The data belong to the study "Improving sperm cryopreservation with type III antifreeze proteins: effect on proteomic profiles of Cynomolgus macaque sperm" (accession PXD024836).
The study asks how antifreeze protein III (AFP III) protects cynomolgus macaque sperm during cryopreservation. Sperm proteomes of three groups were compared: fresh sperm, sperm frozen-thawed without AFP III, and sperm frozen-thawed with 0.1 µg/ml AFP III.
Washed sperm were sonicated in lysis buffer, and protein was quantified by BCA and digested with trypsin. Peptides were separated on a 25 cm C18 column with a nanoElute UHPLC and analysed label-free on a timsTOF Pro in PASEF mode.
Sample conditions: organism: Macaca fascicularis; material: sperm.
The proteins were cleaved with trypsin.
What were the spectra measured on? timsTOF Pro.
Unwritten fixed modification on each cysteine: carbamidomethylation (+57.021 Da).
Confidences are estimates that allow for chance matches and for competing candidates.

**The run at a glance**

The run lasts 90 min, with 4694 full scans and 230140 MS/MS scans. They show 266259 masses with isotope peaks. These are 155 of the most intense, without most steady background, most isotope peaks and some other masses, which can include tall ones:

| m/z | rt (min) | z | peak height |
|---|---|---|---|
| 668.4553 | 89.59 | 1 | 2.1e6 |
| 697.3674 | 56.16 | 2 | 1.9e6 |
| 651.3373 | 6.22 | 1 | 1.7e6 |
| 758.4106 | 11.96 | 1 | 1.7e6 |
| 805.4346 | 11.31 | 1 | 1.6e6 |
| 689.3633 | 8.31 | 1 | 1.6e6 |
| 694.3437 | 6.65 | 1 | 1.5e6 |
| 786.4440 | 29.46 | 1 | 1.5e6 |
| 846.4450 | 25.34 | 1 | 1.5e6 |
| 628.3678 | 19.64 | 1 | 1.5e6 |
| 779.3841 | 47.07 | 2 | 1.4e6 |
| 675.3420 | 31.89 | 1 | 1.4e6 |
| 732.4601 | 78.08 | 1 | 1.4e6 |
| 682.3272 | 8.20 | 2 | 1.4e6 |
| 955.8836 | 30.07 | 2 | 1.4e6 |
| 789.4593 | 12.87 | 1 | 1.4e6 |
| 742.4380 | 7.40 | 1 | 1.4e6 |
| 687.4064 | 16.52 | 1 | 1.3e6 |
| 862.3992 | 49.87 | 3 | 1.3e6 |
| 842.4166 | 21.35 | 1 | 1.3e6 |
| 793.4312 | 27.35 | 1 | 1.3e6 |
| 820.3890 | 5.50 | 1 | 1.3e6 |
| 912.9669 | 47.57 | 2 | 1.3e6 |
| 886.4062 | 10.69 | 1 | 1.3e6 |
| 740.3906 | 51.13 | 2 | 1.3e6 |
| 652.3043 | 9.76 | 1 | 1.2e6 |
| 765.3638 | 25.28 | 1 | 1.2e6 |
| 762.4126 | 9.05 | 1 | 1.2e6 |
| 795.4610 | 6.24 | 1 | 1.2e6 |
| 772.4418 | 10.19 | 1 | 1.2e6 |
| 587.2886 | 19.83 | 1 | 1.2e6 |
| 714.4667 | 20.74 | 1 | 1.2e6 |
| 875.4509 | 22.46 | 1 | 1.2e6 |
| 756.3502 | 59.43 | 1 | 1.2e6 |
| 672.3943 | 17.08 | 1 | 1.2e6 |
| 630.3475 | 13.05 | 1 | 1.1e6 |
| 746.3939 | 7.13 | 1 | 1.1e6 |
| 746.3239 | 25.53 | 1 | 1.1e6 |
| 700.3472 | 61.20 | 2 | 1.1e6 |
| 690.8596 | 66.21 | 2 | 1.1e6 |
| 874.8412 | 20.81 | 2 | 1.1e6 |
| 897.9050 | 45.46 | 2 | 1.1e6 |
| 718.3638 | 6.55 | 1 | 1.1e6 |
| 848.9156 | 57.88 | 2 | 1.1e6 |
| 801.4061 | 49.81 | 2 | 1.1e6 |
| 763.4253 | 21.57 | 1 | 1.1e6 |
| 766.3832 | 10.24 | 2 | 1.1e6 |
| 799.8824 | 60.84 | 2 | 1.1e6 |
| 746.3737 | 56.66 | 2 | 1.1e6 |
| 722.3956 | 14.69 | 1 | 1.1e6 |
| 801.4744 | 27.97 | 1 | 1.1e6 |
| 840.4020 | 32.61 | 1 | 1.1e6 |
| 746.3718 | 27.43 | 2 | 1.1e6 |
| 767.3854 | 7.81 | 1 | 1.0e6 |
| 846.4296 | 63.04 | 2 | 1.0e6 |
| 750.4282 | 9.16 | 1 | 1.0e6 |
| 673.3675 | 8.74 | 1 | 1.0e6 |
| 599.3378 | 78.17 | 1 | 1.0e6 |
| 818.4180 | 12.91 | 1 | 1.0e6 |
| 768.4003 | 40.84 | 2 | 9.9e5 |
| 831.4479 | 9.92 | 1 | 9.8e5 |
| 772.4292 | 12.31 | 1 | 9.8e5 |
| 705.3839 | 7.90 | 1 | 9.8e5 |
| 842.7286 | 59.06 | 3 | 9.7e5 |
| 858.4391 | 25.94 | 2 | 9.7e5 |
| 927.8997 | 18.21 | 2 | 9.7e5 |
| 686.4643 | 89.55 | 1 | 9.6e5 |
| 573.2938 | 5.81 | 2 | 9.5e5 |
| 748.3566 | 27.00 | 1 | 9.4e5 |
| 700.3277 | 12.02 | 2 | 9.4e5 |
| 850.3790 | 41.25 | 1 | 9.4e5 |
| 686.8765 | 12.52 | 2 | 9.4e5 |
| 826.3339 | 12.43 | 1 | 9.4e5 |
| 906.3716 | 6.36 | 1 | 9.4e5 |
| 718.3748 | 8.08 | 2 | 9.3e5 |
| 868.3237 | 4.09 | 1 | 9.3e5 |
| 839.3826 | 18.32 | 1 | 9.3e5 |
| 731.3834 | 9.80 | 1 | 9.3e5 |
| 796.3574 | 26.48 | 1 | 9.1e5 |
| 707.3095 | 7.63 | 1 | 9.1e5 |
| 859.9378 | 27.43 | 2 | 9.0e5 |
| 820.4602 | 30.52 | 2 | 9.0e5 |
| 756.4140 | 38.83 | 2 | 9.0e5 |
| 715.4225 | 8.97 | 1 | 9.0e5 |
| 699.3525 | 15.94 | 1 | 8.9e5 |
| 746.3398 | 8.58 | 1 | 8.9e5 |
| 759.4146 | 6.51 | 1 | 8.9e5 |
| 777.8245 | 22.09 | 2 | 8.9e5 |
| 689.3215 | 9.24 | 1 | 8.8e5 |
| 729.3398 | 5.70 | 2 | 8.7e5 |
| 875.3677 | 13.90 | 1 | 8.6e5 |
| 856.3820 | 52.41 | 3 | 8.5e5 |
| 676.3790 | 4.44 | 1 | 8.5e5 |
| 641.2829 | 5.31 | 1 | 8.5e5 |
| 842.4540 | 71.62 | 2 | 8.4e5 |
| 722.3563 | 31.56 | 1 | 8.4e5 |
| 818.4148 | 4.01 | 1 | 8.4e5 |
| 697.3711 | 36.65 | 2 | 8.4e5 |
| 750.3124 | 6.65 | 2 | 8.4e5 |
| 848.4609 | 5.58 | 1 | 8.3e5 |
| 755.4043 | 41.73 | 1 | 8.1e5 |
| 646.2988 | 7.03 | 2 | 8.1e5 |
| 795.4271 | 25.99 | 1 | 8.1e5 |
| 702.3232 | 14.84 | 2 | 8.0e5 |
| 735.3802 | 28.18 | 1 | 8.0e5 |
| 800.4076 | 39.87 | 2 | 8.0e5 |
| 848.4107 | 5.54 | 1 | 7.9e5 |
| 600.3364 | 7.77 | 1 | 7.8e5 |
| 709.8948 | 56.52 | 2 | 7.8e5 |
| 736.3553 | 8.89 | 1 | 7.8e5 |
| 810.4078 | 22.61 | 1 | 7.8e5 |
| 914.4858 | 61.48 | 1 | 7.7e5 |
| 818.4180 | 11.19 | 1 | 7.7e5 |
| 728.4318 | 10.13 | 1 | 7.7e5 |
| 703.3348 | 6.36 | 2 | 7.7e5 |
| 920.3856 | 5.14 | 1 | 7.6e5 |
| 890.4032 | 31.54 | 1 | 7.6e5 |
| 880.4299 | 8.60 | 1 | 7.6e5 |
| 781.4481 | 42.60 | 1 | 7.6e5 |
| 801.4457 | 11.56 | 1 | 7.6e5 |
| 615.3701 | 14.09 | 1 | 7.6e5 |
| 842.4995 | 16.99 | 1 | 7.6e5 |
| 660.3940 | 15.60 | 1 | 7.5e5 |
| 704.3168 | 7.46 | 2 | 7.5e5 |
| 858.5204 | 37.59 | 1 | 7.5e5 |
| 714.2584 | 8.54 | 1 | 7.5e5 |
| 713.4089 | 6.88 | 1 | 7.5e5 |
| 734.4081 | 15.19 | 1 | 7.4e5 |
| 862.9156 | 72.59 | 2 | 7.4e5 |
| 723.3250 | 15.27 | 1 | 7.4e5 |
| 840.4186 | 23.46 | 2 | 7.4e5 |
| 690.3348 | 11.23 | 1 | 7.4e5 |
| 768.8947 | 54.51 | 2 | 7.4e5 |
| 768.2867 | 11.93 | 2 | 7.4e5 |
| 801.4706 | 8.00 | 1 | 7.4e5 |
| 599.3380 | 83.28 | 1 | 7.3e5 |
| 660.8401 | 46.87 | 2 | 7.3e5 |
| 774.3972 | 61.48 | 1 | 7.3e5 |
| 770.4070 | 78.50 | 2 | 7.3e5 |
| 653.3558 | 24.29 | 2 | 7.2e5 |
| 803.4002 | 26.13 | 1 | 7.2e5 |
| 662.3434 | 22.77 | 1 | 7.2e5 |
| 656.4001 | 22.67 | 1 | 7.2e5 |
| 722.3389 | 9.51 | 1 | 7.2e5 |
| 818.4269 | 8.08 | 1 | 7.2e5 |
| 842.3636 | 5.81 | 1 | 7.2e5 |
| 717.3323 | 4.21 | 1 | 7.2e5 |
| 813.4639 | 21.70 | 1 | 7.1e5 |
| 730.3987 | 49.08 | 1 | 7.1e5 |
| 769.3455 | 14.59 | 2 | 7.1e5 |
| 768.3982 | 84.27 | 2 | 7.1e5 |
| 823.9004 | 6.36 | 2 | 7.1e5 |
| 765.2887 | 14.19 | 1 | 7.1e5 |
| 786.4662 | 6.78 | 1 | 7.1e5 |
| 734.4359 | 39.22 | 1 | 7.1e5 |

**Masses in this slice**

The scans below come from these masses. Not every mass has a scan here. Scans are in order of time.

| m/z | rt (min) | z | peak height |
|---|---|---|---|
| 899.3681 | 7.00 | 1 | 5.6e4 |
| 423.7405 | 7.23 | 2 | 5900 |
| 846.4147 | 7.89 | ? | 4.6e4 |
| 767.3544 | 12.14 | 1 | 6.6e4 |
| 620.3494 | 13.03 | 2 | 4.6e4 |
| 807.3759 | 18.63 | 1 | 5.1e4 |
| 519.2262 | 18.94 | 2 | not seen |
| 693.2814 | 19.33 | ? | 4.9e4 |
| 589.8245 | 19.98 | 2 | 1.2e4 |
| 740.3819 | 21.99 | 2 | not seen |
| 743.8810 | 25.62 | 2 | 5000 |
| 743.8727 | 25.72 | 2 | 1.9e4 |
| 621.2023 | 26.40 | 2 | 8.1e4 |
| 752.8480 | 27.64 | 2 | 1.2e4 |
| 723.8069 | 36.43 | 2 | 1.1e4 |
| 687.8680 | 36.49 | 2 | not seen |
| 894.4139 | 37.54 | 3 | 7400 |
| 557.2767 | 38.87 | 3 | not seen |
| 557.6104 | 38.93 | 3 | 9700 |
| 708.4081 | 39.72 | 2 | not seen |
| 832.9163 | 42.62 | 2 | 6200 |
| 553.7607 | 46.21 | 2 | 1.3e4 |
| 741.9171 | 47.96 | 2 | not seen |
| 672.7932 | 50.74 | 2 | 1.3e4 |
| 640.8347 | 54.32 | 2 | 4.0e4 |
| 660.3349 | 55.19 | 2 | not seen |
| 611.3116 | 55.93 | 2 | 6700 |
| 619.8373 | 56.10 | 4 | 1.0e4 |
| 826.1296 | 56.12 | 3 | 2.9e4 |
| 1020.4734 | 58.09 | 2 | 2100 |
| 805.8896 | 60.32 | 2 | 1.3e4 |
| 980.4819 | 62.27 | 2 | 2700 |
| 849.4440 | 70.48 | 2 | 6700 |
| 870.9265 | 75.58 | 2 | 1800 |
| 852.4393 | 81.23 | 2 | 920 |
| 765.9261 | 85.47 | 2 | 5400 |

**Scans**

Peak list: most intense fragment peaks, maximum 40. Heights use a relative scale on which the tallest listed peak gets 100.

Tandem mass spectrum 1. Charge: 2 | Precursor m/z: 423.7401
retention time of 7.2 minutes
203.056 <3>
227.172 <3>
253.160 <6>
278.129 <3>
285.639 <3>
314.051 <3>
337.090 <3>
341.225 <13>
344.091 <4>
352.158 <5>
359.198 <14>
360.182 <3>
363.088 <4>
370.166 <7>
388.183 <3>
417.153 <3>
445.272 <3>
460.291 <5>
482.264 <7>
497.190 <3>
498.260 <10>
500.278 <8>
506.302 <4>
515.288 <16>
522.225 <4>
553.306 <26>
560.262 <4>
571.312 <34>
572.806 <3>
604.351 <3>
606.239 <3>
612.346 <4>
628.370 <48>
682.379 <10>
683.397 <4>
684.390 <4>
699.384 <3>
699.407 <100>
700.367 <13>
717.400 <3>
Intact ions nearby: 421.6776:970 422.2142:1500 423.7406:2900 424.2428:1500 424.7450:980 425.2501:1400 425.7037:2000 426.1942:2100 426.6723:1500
Top hit: FAIRPDK
Assignment confidence: probable, 90%
Fragment matches:
y4	515.29
y5	628.37
y6	699.41
b6	700.37
y4-NH3	498.26
y6-NH3	682.38
AIR internal	341.23
IRPD internal	482.26

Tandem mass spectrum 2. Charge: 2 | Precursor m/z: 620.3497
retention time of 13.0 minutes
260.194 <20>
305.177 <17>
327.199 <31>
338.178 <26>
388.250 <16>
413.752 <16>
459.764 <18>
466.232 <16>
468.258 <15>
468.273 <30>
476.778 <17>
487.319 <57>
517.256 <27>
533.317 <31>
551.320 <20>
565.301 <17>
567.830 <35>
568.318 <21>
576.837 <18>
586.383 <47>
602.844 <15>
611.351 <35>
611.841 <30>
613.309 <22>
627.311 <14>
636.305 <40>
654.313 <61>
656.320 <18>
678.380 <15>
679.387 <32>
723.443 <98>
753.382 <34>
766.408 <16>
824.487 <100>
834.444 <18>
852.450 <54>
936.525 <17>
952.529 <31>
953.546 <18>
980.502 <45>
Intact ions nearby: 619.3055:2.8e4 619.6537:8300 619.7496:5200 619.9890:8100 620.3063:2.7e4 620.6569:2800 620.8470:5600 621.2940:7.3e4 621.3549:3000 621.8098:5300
Top hit: SSLQTHVVQLK
Assignment confidence: secure, 99%
Fragment matches:
y2	260.19
y3	388.25
y4	487.32
y5	586.38
y6	723.44
y7	824.49
y8++	476.78
y9++	533.32
y10++	576.84
b5	517.26
b6	654.31
b7	753.38
b8	852.45
b9	980.50
y8-NH3++	468.26
y10-H2O++	567.83
y10-NH3++	568.32
b6-H2O	636.31
b8-H2O	834.44
precursor-H2O++	611.35
precursor-NH3++	611.84
VVQ internal	327.20
THV internal	338.18
QTHV internal	466.23

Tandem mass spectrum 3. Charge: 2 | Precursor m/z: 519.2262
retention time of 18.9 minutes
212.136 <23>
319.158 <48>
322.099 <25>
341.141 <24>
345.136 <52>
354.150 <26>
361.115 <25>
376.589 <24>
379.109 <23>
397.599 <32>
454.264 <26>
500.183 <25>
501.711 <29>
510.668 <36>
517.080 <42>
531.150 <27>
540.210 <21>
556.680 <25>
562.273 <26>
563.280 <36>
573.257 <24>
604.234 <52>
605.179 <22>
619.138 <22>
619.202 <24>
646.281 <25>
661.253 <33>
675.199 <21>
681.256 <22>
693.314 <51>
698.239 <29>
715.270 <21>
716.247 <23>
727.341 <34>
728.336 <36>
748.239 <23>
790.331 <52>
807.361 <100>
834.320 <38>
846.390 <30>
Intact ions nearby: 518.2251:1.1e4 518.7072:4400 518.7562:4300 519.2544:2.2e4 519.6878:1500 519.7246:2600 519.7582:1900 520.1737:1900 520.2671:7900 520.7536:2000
Top hit: TENMDKDGK
Assignment confidence: secure, 99%
Fragment matches:
y3	319.16
y5	562.27
y6	693.31
y7	807.36
b3	345.14
b7	834.32
y7-NH3	790.33
NMD internal	361.12

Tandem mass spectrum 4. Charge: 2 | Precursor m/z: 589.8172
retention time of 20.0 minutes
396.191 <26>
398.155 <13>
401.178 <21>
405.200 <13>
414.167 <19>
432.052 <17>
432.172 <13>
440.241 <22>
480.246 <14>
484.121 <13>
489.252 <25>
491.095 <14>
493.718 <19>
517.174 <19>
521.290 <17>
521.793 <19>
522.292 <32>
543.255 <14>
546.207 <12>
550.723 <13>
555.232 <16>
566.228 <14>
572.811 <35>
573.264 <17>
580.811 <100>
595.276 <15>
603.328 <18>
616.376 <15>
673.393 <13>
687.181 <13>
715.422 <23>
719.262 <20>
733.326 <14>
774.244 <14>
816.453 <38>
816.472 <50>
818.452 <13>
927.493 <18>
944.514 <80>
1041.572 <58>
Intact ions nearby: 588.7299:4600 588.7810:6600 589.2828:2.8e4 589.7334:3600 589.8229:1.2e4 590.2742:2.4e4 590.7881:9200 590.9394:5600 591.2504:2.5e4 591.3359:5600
Top hit: HPQTIIAGWR
Assignment confidence: secure, 99%
Fragment matches:
y4	489.25
y6	715.42
y7	816.47
y8	944.51
y9	1041.57
y9++	521.29
b8	818.45
y8-NH3	927.49
precursor-H2O++	580.81
y9++ iso1	521.79

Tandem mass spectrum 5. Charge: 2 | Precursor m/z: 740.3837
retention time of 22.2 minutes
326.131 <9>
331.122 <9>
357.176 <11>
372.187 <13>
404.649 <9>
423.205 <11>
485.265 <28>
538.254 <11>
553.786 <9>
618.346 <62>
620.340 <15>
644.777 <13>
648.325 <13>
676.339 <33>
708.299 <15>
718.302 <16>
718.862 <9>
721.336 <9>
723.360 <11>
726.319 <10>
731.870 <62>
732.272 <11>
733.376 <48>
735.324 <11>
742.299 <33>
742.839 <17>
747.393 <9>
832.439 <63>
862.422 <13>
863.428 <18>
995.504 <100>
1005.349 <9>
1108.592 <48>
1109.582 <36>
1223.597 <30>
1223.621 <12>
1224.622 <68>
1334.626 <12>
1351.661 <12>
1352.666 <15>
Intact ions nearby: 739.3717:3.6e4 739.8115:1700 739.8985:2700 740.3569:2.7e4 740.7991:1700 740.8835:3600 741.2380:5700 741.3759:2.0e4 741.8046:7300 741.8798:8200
Top hit: KQDLYVDQLTTR
Assignment confidence: secure, 99%
Fragment matches:
y5	618.35
y6	733.38
y7	832.44
y8	995.50
y9	1108.59
y10	1223.62
y11	1351.66
y11++	676.34
b3	372.19
b4	485.27
b5	648.33
b6	747.39
b7	862.42
y11-NH3	1334.63
b7-NH3++	423.21
precursor-NH3++	731.87
QDL internal	357.18
y11 iso1	1352.67

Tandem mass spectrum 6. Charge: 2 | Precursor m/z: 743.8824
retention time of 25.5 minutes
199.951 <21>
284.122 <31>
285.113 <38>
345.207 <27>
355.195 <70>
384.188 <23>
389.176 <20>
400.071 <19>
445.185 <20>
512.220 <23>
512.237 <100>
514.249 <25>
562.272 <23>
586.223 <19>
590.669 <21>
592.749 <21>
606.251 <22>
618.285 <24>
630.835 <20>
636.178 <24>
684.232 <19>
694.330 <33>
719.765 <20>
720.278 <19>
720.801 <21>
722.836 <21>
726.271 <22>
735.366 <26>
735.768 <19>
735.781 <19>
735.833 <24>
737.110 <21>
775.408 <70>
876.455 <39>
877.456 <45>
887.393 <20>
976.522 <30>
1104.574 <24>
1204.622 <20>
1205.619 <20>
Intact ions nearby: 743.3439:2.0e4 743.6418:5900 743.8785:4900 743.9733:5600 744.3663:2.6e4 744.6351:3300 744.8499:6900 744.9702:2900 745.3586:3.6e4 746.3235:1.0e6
Top hit: PADVEVTITSEPTK
Assignment confidence: favoured, 65%
Fragment matches:
y3	345.21
y7	775.41
y8	876.46
y10	1104.57
b3	284.12
b5	512.24
b7-H2O	694.33
precursor-NH3++	735.37

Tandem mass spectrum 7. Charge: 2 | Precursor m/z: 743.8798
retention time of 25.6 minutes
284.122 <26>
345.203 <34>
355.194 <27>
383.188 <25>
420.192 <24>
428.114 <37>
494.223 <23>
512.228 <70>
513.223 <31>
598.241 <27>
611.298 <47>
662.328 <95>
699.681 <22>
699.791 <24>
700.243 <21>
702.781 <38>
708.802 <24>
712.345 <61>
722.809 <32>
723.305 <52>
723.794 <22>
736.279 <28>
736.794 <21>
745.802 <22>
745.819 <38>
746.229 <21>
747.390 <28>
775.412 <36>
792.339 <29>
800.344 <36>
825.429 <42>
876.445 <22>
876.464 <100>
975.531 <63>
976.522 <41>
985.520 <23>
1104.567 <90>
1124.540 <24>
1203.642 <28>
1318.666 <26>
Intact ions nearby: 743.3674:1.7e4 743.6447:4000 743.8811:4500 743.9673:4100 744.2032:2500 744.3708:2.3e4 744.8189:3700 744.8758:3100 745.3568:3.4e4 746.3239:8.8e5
Top hit: PADVEVTITSEPTK
Assignment confidence: secure, 99%
Fragment matches:
y6	662.33
y7	775.41
y8	876.46
y9	975.53
y10	1104.57
y11	1203.64
y12	1318.67
b3	284.12
b4	383.19
b5	512.23
b6	611.30
b7	712.35
b8	825.43
b5-H2O	494.22
b11-H2O	1124.54
a4	355.19

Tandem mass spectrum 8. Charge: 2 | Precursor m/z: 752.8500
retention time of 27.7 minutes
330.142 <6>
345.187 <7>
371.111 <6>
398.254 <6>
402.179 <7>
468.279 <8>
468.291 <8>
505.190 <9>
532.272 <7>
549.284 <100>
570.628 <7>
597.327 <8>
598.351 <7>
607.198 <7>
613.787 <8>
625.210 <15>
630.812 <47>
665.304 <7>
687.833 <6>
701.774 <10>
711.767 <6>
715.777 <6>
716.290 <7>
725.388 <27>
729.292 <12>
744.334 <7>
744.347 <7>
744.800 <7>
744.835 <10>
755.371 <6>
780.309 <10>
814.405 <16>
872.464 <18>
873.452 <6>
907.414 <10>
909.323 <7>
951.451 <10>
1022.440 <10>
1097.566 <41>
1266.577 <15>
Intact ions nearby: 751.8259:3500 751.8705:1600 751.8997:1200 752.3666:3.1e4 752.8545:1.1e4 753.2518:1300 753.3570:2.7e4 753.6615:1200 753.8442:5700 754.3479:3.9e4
Top hit: DEYPQFQEALHK
Assignment confidence: secure, 99%
Fragment matches:
y4	468.29
y5	597.33
y6	725.39
y7	872.46
y9	1097.57
y9++	549.28
y10++	630.81
b4	505.19
b6	780.31
precursor-NH3++	744.35

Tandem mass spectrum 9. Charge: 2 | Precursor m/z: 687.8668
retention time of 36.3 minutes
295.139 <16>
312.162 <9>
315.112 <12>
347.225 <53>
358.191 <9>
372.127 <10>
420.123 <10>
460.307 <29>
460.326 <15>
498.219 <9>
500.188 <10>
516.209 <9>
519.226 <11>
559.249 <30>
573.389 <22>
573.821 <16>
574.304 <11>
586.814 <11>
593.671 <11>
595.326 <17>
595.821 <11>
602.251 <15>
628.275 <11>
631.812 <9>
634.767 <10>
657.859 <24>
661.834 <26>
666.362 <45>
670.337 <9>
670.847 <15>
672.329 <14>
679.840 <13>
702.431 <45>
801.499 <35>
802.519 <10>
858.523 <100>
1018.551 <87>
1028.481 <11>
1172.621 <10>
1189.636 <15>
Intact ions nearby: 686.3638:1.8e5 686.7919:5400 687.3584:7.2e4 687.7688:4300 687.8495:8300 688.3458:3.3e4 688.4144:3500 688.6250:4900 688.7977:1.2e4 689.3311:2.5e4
Top hit: GQK[+43.0058]CGVEIISLK
Assignment confidence: probable, 90%
Fragment matches:
y3	347.23
y4	460.31
y5	573.39
y6	702.43
y7	801.50
y8	858.52
y9	1018.55
y10	1189.64
y10++	595.33
y10-NH3	1172.62
y10-NH3++	586.81
b4-NH3	500.19

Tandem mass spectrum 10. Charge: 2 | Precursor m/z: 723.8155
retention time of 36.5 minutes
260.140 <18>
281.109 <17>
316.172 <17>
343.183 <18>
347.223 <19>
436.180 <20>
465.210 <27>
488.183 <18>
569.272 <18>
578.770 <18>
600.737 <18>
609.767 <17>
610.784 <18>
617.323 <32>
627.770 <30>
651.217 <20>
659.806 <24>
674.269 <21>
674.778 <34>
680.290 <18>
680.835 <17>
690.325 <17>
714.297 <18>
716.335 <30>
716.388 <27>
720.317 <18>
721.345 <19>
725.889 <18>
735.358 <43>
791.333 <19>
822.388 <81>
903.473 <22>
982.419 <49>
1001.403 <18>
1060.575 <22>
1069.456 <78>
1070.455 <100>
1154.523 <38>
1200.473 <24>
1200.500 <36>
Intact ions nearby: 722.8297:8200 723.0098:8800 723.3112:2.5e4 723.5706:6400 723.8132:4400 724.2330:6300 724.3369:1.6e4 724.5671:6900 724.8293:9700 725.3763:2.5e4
Top hit: VFMSCSSDWTVK
Assignment confidence: secure, 99%
Fragment matches:
y3	347.22
y6	735.36
y7	822.39
y8	982.42
y9	1069.46
b4	465.21
y9 iso1	1070.46

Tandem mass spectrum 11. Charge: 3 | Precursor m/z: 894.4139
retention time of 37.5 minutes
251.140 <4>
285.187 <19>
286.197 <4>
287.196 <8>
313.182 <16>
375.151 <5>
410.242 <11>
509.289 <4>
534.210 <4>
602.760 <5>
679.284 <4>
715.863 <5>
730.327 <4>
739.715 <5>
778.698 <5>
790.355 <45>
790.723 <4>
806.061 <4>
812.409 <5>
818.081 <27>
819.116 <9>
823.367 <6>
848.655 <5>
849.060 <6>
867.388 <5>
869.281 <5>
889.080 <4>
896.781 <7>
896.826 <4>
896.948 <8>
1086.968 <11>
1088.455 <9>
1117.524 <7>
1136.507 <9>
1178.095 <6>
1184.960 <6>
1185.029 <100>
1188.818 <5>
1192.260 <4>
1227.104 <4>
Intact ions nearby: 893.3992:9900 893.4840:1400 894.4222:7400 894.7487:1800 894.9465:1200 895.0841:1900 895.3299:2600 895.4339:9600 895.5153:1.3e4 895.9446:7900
Top hit: AAAVPVEFQEHHLSEVQN[+0.9840]MASEEK
Assignment confidence: outside chance, 15%
Competing matches: AAAVPVEFQ[+0.9840]EHHLSEVQNMASEEK (outside chance, 10%); AAAVPVEFQEHHLSEVQ[+0.9840]NMASEEK (outside chance, 10%)
These differ only in where the modification sits.
Fragment matches under the best match:
y18++	1086.97
y19++	1136.51
y20++	1185.03
b4	313.18
b5	410.24

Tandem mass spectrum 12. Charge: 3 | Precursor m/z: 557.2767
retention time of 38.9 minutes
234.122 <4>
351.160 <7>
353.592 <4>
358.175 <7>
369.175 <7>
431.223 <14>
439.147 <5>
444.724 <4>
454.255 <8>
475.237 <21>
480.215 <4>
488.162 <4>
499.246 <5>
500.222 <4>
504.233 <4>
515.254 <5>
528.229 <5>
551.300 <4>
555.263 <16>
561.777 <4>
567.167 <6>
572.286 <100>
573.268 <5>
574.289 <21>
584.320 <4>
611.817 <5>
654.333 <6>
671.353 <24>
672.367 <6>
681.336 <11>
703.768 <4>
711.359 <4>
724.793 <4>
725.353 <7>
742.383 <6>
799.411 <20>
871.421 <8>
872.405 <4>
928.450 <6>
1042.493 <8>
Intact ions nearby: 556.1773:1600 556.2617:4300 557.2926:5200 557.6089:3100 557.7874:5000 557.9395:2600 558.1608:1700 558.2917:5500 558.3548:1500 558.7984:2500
Top hit: FNLT[-18.0106]GLNEQVPHYR
Assignment confidence: favoured, 80%
Fragment matches:
y3	475.24
y4	572.29
y5	671.35
y6	799.41
y7	928.45
y8	1042.49
b5	515.25
b7	742.38
b8	871.42
y4-NH3	555.26
y5-NH3	654.33
b3-NH3	358.18
b7-NH3	725.35
a2	234.12

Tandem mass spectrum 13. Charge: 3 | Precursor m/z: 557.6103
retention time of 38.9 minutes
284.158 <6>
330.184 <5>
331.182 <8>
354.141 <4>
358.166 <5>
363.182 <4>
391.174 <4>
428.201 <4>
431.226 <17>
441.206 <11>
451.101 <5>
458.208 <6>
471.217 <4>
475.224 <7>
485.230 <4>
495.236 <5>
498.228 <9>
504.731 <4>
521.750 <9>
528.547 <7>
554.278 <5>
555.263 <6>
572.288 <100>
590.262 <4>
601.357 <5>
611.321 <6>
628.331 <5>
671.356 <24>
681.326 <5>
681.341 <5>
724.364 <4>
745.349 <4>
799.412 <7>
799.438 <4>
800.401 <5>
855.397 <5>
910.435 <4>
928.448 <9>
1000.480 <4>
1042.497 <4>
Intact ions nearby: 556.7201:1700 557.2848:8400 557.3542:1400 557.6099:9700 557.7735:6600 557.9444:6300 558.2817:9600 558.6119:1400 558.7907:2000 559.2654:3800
Top hit: FN[-17.0265]LTGLNEQVPHYR
Assignment confidence: uncertain, 40%
Fragment matches:
y4	572.29
y5	671.36
y6	799.41
y7	928.45
y8	1042.50
y8++	521.75
y3-NH3	458.21
y4-H2O	554.28
y4-NH3	555.26
y7-H2O	910.44
b4-H2O	441.21
b5-H2O	498.23
NEQV internal	471.22
LNEQ internal	485.23

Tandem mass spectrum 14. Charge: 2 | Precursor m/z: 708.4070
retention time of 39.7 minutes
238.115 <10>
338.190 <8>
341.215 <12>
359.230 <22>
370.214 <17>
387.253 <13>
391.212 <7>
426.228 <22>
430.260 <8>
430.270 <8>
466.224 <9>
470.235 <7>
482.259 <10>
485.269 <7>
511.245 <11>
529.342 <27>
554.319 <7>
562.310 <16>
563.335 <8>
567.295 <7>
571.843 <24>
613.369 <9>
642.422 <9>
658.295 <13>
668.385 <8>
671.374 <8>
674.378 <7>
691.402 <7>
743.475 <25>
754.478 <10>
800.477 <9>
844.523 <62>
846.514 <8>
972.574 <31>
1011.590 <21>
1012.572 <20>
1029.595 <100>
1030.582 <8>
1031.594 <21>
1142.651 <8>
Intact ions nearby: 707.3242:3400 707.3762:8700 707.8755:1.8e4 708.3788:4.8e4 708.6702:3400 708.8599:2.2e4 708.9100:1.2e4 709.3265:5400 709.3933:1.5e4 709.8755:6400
Top hit: ATTIGQTTLVAIAR
Assignment confidence: secure, 99%
Fragment matches:
y3	359.23
y4	430.27
y5	529.34
y6	642.42
y7	743.48
y8	844.52
y9	972.57
y10	1029.60
y11++	571.84
y10-H2O	1011.59
y10-NH3	1012.57
y11-NH3++	563.34
y12-H2O++	613.37
b5-H2O	426.23

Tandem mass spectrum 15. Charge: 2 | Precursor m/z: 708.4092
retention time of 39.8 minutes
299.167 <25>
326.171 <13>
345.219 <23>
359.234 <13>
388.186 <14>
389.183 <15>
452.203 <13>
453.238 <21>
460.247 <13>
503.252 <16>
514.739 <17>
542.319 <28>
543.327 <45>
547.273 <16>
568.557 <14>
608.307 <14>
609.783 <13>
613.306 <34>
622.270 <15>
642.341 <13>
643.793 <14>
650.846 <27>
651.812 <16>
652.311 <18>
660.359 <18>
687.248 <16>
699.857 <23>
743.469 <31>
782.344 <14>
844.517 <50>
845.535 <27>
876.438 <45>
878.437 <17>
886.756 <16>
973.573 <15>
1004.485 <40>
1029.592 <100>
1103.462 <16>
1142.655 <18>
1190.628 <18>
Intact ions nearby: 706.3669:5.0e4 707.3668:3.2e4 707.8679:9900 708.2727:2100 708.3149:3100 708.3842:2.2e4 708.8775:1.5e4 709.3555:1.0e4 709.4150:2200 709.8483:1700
Same precursor as scan 14 and at about the same time. Recurring here: scan 14's y3, y7, y8 and y10.
Top hit: ATTIGQTTLVAIAR
Assignment confidence: probable, 90%
Fragment matches:
y3	359.23
y7	743.47
y8	844.52
y10	1029.59
GQTT internal	388.19

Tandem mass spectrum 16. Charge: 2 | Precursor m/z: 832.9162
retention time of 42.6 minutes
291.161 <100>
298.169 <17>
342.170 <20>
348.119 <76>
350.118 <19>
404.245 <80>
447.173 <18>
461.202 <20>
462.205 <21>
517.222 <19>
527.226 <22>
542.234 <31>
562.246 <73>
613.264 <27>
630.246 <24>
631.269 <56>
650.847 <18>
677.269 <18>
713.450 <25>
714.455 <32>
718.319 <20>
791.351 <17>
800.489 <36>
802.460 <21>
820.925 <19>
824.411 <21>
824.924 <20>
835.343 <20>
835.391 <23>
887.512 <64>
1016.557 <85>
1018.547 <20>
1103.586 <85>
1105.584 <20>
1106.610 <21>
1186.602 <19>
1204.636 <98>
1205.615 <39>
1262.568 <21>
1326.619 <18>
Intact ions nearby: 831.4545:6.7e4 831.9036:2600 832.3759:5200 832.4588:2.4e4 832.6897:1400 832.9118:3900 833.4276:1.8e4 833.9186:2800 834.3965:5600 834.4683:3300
Top hit: SMELTSESSPLVIGSK
Assignment confidence: secure, 99%
Fragment matches:
y3	291.16
y4	404.25
y7	713.45
y8	800.49
y9	887.51
y10	1016.56
y11	1103.59
y12	1204.64
b3	348.12
b4	461.20
b5	562.25
y12-H2O	1186.60
y13-NH3++	650.85
b6-H2O	631.27
precursor-NH3++	824.41

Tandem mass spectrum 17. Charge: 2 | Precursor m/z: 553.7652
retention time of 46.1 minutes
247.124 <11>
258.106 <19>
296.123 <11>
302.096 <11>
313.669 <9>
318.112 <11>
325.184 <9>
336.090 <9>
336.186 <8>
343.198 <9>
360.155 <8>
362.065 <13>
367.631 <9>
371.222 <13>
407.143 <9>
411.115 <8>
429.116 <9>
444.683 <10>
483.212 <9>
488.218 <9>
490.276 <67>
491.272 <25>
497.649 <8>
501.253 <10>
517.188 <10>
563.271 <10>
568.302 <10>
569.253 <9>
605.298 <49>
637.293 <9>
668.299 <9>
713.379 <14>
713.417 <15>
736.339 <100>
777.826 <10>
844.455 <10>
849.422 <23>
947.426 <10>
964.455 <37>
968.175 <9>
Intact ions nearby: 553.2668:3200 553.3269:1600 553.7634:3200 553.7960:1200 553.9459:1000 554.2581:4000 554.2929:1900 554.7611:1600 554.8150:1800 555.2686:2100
Top hit: AADIMDAMLR
Assignment confidence: secure, 99%
Fragment matches:
y4	490.28
y5	605.30
y6	736.34
y7	849.42
y8	964.46
b3	258.11
y8-NH3	947.43
DIM internal	360.16

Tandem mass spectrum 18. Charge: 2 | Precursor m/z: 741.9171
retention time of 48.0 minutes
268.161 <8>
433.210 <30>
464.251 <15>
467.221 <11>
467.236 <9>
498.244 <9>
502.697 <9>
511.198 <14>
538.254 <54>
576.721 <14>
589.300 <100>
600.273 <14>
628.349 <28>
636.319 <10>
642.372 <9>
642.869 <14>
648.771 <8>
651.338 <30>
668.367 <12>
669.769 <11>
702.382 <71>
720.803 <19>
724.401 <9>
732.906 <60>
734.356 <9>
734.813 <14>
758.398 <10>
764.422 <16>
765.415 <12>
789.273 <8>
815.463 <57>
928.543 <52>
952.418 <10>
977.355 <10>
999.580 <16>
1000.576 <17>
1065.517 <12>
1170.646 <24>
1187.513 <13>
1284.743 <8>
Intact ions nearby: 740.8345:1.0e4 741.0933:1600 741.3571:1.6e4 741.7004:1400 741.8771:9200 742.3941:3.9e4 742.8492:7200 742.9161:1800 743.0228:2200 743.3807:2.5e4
Top hit: QALGNALLLGVGGSGR
Assignment confidence: secure, 99%
Fragment matches:
y5	433.21
y7	589.30
y8	702.38
y9	815.46
y10	928.54
y11	999.58
y13	1170.65
y14++	642.37
b7	668.37
b5-NH3	467.22
b6-NH3	538.25
b7-NH3	651.34
b8-NH3	764.42
precursor-H2O++	732.91
y14++ iso1	642.87
y11 iso1	1000.58

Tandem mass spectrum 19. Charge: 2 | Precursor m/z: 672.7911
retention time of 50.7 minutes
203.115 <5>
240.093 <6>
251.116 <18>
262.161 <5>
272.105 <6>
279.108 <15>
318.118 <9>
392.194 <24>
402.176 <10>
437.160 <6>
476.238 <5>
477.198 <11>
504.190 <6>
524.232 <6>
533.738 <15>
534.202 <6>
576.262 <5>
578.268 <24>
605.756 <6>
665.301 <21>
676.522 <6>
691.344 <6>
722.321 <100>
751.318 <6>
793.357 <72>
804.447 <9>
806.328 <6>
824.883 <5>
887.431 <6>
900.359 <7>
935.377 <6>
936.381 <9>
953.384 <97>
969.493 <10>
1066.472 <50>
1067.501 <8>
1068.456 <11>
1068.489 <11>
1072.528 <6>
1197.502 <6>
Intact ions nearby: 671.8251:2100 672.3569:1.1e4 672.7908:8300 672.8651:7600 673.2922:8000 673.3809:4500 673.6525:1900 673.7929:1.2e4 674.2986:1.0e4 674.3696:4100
Top hit: FMLCAGSWMGGK
Assignment confidence: secure, 99%
Fragment matches:
y5	578.27
y6	665.30
y7	722.32
y8	793.36
y9++	477.20
y10	1066.47
y10++	533.74
y11	1197.50
b2	279.11
b3	392.19
b8	953.38
b8-H2O	935.38
a2	251.12
LCAG internal	402.18

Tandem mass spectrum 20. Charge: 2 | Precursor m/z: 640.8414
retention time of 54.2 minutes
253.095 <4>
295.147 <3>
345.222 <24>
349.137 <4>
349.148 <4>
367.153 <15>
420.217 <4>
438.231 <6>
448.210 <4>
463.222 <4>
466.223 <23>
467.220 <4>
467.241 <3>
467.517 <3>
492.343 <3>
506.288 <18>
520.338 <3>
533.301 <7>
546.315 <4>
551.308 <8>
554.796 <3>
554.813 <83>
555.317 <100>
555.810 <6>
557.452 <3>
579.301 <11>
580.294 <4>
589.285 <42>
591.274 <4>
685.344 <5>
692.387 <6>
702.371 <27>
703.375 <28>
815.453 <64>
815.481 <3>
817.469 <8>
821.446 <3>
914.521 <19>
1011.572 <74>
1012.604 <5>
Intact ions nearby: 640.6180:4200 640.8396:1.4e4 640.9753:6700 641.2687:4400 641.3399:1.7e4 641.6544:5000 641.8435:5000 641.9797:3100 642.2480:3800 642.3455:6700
Top hit: N[+0.9840]GPPVLLEDGLR
Assignment confidence: secure, 98%
Fragment matches:
y3	345.22
y5	589.29
y6	702.37
y7	815.45
y8	914.52
y9	1011.57
y9++	506.29
y10++	554.81
b4	367.15
b5	466.22
b6	579.30
b7	692.39
y6-NH3	685.34
b4-H2O	349.15
b5-H2O	448.21
a5	438.23
a6	551.31
y10++ iso1	555.32

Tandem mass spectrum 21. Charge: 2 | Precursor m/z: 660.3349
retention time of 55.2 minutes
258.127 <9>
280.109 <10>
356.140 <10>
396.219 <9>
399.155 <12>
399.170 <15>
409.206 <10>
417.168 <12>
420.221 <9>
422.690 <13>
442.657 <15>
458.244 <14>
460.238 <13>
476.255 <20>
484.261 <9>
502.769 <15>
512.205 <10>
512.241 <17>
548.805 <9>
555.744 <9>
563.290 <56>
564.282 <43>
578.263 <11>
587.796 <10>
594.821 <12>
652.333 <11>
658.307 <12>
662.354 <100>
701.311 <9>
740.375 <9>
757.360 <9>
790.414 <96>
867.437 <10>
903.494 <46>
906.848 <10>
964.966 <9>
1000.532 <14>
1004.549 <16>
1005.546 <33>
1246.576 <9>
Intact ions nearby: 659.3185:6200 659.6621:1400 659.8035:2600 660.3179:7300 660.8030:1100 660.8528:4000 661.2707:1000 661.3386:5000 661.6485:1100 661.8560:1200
Top hit: EWTLQVSPFGR
Assignment confidence: secure, 99%
Fragment matches:
y4	476.26
y5	563.29
y6	662.35
y7	790.41
y8	903.49
y9	1004.55
y9++	502.77
b3	417.17
b5	658.31
y4-H2O	458.24
b3-H2O	399.17
b4-H2O	512.24

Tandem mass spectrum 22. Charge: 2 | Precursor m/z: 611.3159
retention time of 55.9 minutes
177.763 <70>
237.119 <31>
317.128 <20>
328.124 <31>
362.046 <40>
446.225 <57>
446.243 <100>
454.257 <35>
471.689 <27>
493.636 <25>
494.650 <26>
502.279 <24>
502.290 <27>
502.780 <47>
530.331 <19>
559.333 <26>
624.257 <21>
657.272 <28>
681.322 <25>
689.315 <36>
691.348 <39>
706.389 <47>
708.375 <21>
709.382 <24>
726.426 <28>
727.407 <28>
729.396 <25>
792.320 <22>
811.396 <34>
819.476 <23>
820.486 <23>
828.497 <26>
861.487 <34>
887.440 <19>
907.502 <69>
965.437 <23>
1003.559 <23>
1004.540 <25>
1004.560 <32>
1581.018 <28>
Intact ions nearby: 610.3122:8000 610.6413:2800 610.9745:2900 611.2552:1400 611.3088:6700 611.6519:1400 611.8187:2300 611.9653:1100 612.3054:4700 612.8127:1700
Top hit: MSPSLFLPAMK
Assignment confidence: secure, 99%
Fragment matches:
y4	446.24
y5	559.33
y6	706.39
y7	819.48
y9	1003.56
y9++	502.29
y7 iso1	820.49

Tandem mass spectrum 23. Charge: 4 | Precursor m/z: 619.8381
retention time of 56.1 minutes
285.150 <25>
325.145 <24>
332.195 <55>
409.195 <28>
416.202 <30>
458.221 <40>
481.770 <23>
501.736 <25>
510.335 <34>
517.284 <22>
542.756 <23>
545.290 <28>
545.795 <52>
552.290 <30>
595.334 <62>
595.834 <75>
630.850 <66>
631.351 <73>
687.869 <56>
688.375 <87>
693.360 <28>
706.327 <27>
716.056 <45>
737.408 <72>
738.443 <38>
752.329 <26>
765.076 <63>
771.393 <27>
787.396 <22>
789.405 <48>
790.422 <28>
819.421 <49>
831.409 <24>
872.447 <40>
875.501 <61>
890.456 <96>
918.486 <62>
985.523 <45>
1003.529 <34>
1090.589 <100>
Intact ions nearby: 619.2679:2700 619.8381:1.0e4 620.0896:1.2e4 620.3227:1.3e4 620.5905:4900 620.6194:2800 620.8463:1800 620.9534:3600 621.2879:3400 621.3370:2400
Top hit: ALFVDKDTIVNAVGASHDIHLLK
Assignment confidence: secure, 99%
Fragment matches:
y4	510.34
y6	738.44
y7	875.50
y8++	481.77
y9++	517.28
y10	1090.59
y10++	545.80
y11++	595.33
y12++	630.85
y13++	687.87
y14++	737.41
b3	332.20
b7	789.41
b8	890.46
b9	1003.53
b7-H2O	771.39
b8-H2O	872.45
b9-H2O	985.52
VDKD internal	458.22
y11++ iso1	595.83
y12++ iso1	631.35
y13++ iso1	688.38

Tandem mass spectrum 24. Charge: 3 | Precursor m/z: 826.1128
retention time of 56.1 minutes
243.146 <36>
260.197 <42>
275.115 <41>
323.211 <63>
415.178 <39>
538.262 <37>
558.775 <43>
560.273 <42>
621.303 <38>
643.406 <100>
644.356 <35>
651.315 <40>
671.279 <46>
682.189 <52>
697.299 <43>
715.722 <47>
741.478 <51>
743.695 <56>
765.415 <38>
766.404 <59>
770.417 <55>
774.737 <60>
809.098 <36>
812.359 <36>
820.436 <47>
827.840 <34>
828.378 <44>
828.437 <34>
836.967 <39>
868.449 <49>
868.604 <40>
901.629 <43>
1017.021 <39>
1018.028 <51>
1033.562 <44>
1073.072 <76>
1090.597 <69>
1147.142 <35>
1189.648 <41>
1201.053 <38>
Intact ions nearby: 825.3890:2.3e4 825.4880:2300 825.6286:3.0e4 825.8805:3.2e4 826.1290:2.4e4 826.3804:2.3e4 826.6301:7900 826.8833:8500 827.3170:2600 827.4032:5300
Top hit: ALFVDKDTIVNAVGASHDIHLLK
Assignment confidence: uncertain, 60%
Fragment matches:
y2	260.20
y9	1033.56
y10	1090.60
y11	1189.65
y20++	1073.07
y20+++	715.72
b12++	644.36
precursor-NH3+++	820.44

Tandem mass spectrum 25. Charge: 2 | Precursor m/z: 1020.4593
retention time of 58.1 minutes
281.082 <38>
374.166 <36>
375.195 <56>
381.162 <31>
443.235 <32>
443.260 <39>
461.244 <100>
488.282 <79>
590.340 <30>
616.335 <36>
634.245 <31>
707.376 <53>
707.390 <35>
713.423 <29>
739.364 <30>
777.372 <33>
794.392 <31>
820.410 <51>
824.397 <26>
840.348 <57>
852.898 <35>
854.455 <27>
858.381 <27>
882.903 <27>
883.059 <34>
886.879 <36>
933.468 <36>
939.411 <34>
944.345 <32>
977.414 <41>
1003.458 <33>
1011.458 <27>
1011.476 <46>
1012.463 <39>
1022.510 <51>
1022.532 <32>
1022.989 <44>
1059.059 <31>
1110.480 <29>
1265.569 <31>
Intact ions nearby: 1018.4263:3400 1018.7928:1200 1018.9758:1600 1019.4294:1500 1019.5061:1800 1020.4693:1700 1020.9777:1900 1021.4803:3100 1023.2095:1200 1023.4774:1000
Top hit: QFVLQCESDPEFVQWK
Assignment confidence: probable, 90%
Fragment matches:
y3	461.24
y5	707.38
y7	933.47
y14++	882.90
b3	375.20
b4	488.28
b5	616.34
y3-H2O	443.24
precursor-H2O++	1011.46
PEF internal	374.17

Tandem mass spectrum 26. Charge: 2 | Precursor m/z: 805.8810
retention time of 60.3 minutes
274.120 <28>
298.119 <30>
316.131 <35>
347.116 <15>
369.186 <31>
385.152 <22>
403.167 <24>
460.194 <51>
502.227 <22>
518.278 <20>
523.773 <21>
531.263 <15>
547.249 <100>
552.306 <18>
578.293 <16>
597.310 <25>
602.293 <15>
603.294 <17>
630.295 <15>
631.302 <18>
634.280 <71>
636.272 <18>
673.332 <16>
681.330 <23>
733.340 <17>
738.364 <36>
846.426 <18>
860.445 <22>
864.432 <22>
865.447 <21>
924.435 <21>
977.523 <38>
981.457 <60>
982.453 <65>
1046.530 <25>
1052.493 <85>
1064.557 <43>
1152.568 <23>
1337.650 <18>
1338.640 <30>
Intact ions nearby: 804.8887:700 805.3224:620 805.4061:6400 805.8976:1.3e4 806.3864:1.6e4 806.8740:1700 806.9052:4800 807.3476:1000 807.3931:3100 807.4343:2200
Top hit: ICWVAGWGYIEEK
Assignment confidence: secure, 99%
Fragment matches:
y4	518.28
y5	681.33
y6	738.36
y7	924.44
y8	981.46
y9	1052.49
y11	1337.65
b2	274.12
b3	460.19
b5	630.30
y8 iso1	982.45

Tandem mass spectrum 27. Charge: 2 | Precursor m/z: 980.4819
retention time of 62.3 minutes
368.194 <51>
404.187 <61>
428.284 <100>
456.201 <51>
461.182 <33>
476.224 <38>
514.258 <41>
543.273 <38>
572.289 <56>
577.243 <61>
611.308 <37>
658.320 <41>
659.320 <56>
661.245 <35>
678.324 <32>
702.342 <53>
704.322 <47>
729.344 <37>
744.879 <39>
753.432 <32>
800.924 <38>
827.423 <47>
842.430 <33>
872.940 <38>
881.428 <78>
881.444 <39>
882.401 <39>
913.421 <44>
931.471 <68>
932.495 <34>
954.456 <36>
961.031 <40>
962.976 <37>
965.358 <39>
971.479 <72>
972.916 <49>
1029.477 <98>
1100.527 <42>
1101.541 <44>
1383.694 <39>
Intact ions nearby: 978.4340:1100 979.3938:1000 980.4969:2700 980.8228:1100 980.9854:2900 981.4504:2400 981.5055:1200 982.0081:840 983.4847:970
Top hit: TVDNFVALATGEKGFGYK[+43.0058]
Assignment confidence: outside chance, 35%
Fragment matches:
y10	1100.53
b9	931.47
b6-H2O	658.32
b7-H2O	729.34
b8-H2O	842.43
precursor-H2O++	971.48

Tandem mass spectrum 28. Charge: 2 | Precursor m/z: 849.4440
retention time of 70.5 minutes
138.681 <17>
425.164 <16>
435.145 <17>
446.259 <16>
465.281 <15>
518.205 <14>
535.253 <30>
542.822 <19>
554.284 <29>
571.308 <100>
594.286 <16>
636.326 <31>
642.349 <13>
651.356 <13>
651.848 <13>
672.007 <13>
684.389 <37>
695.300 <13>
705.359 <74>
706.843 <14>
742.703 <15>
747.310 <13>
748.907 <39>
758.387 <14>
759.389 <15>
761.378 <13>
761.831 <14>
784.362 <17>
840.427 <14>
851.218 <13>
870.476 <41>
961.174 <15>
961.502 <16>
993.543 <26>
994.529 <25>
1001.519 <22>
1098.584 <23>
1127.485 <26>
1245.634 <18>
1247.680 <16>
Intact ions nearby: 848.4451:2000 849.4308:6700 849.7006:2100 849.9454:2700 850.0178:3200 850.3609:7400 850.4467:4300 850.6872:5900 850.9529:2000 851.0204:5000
Top hit: SNPVHGLPFLPGTSFK
Assignment confidence: uncertain, 45%
Fragment matches:
y6	636.33
y14++	748.91
b5	535.25
b7	705.36
b11-H2O++	571.31

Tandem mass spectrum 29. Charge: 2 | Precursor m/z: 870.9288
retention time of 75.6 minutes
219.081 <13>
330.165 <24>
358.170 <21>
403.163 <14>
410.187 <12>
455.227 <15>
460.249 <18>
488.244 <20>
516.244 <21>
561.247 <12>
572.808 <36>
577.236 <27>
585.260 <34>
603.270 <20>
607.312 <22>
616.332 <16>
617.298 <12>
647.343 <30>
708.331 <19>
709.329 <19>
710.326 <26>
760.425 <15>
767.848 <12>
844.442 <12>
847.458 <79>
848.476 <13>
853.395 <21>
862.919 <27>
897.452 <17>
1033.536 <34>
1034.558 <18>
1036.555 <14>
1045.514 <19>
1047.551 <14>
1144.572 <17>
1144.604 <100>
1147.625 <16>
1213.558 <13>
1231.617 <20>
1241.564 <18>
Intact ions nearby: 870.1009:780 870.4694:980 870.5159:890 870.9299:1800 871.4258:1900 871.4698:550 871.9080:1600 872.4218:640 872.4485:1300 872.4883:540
Top hit: MSATGFLWSLQQFPK
Assignment confidence: favoured, 70%
Fragment matches:
y5	647.34
y6	760.43
y7	847.46
y8	1033.54
b2	219.08
b7	708.33
b6-H2O	577.24

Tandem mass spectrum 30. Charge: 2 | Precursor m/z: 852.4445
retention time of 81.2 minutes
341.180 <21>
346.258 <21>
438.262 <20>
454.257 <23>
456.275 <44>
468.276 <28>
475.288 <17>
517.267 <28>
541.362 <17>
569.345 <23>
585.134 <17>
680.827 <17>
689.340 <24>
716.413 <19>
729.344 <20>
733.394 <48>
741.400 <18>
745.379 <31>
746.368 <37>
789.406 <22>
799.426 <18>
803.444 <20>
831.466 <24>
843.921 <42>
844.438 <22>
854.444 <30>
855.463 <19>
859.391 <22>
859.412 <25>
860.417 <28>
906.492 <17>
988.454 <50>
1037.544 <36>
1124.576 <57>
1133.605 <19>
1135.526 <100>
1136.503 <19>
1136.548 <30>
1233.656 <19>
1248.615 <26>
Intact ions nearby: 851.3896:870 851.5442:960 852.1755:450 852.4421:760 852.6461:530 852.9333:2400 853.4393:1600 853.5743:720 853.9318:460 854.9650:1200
Top hit: TLLQIFEDNLLNDR
Assignment confidence: probable, 90%
Fragment matches:
y4	517.27
y7	859.41
y8	988.45
y9	1135.53
y10	1248.62
y12++	745.38
b4	456.28
b6	716.41
b4-H2O	438.26
precursor-NH3++	843.92
y7 iso1	860.42

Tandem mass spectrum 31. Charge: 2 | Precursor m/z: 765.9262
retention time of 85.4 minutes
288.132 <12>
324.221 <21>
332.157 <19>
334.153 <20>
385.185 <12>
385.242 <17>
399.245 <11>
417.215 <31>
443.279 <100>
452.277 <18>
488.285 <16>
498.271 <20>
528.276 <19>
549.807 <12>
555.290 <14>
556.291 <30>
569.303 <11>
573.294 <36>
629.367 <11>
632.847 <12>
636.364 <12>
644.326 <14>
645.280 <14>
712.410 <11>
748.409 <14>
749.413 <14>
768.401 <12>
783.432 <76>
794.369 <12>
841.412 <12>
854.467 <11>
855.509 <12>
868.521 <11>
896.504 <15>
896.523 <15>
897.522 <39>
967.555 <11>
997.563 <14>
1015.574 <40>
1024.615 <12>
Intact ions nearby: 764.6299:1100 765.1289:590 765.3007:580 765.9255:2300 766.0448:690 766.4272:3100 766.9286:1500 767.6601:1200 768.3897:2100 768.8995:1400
Top hit: VMTIAPGLFGTPLLT
Assignment confidence: favoured, 75%
Fragment matches:
y4	443.28
y7	748.41
y10	1015.57
b3	332.16
b8	783.43
y10-H2O	997.56
b5-H2O	498.27
PLL internal	324.22
PGLFGT internal	573.29

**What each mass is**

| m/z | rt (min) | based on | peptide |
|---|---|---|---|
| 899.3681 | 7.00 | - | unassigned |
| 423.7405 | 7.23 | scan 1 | FAIRPDK |
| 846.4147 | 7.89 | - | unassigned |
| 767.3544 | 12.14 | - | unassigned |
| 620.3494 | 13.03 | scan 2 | SSLQTHVVQLK |
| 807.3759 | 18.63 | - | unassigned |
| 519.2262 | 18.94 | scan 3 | TENMDKDGK |
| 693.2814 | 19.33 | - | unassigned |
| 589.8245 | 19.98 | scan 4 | HPQTIIAGWR |
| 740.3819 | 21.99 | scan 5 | KQDLYVDQLTTR |
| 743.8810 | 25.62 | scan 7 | PADVEVTITSEPTK |
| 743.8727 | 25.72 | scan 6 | PADVEVTITSEPTK (uncertain) |
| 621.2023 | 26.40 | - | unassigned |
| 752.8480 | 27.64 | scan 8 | DEYPQFQEALHK |
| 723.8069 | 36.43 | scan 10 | VFMSCSSDWTVK |
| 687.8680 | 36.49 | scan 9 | GQK[+43.0058]CGVEIISLK |
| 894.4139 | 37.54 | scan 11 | AAAVPVEFQEHHLSEVQN[+0.9840]MASEEK (only a guess) |
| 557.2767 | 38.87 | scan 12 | FNLT[-18.0106]GLNEQVPHYR (uncertain) |
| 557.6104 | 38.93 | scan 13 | FN[-17.0265]LTGLNEQVPHYR (only a guess) |
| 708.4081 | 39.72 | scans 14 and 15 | ATTIGQTTLVAIAR |
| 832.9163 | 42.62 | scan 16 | SMELTSESSPLVIGSK |
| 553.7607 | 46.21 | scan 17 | AADIMDAMLR |
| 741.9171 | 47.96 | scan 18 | QALGNALLLGVGGSGR |
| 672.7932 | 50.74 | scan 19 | FMLCAGSWMGGK |
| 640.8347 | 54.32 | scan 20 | N[+0.9840]GPPVLLEDGLR |
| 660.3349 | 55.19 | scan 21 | EWTLQVSPFGR |
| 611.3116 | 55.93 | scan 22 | MSPSLFLPAMK |
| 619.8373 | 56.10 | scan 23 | ALFVDKDTIVNAVGASHDIHLLK |
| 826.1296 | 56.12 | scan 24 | ALFVDKDTIVNAVGASHDIHLLK (uncertain) |
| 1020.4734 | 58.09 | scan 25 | QFVLQCESDPEFVQWK |
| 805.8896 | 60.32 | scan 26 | ICWVAGWGYIEEK |
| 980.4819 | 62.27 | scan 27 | TVDNFVALATGEKGFGYK[+43.0058] (only a guess) |
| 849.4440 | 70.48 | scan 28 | SNPVHGLPFLPGTSFK (only a guess) |
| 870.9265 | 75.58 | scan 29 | MSATGFLWSLQQFPK (uncertain) |
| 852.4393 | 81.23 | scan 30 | TLLQIFEDNLLNDR |
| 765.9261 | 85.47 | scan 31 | VMTIAPGLFGTPLLT (uncertain) |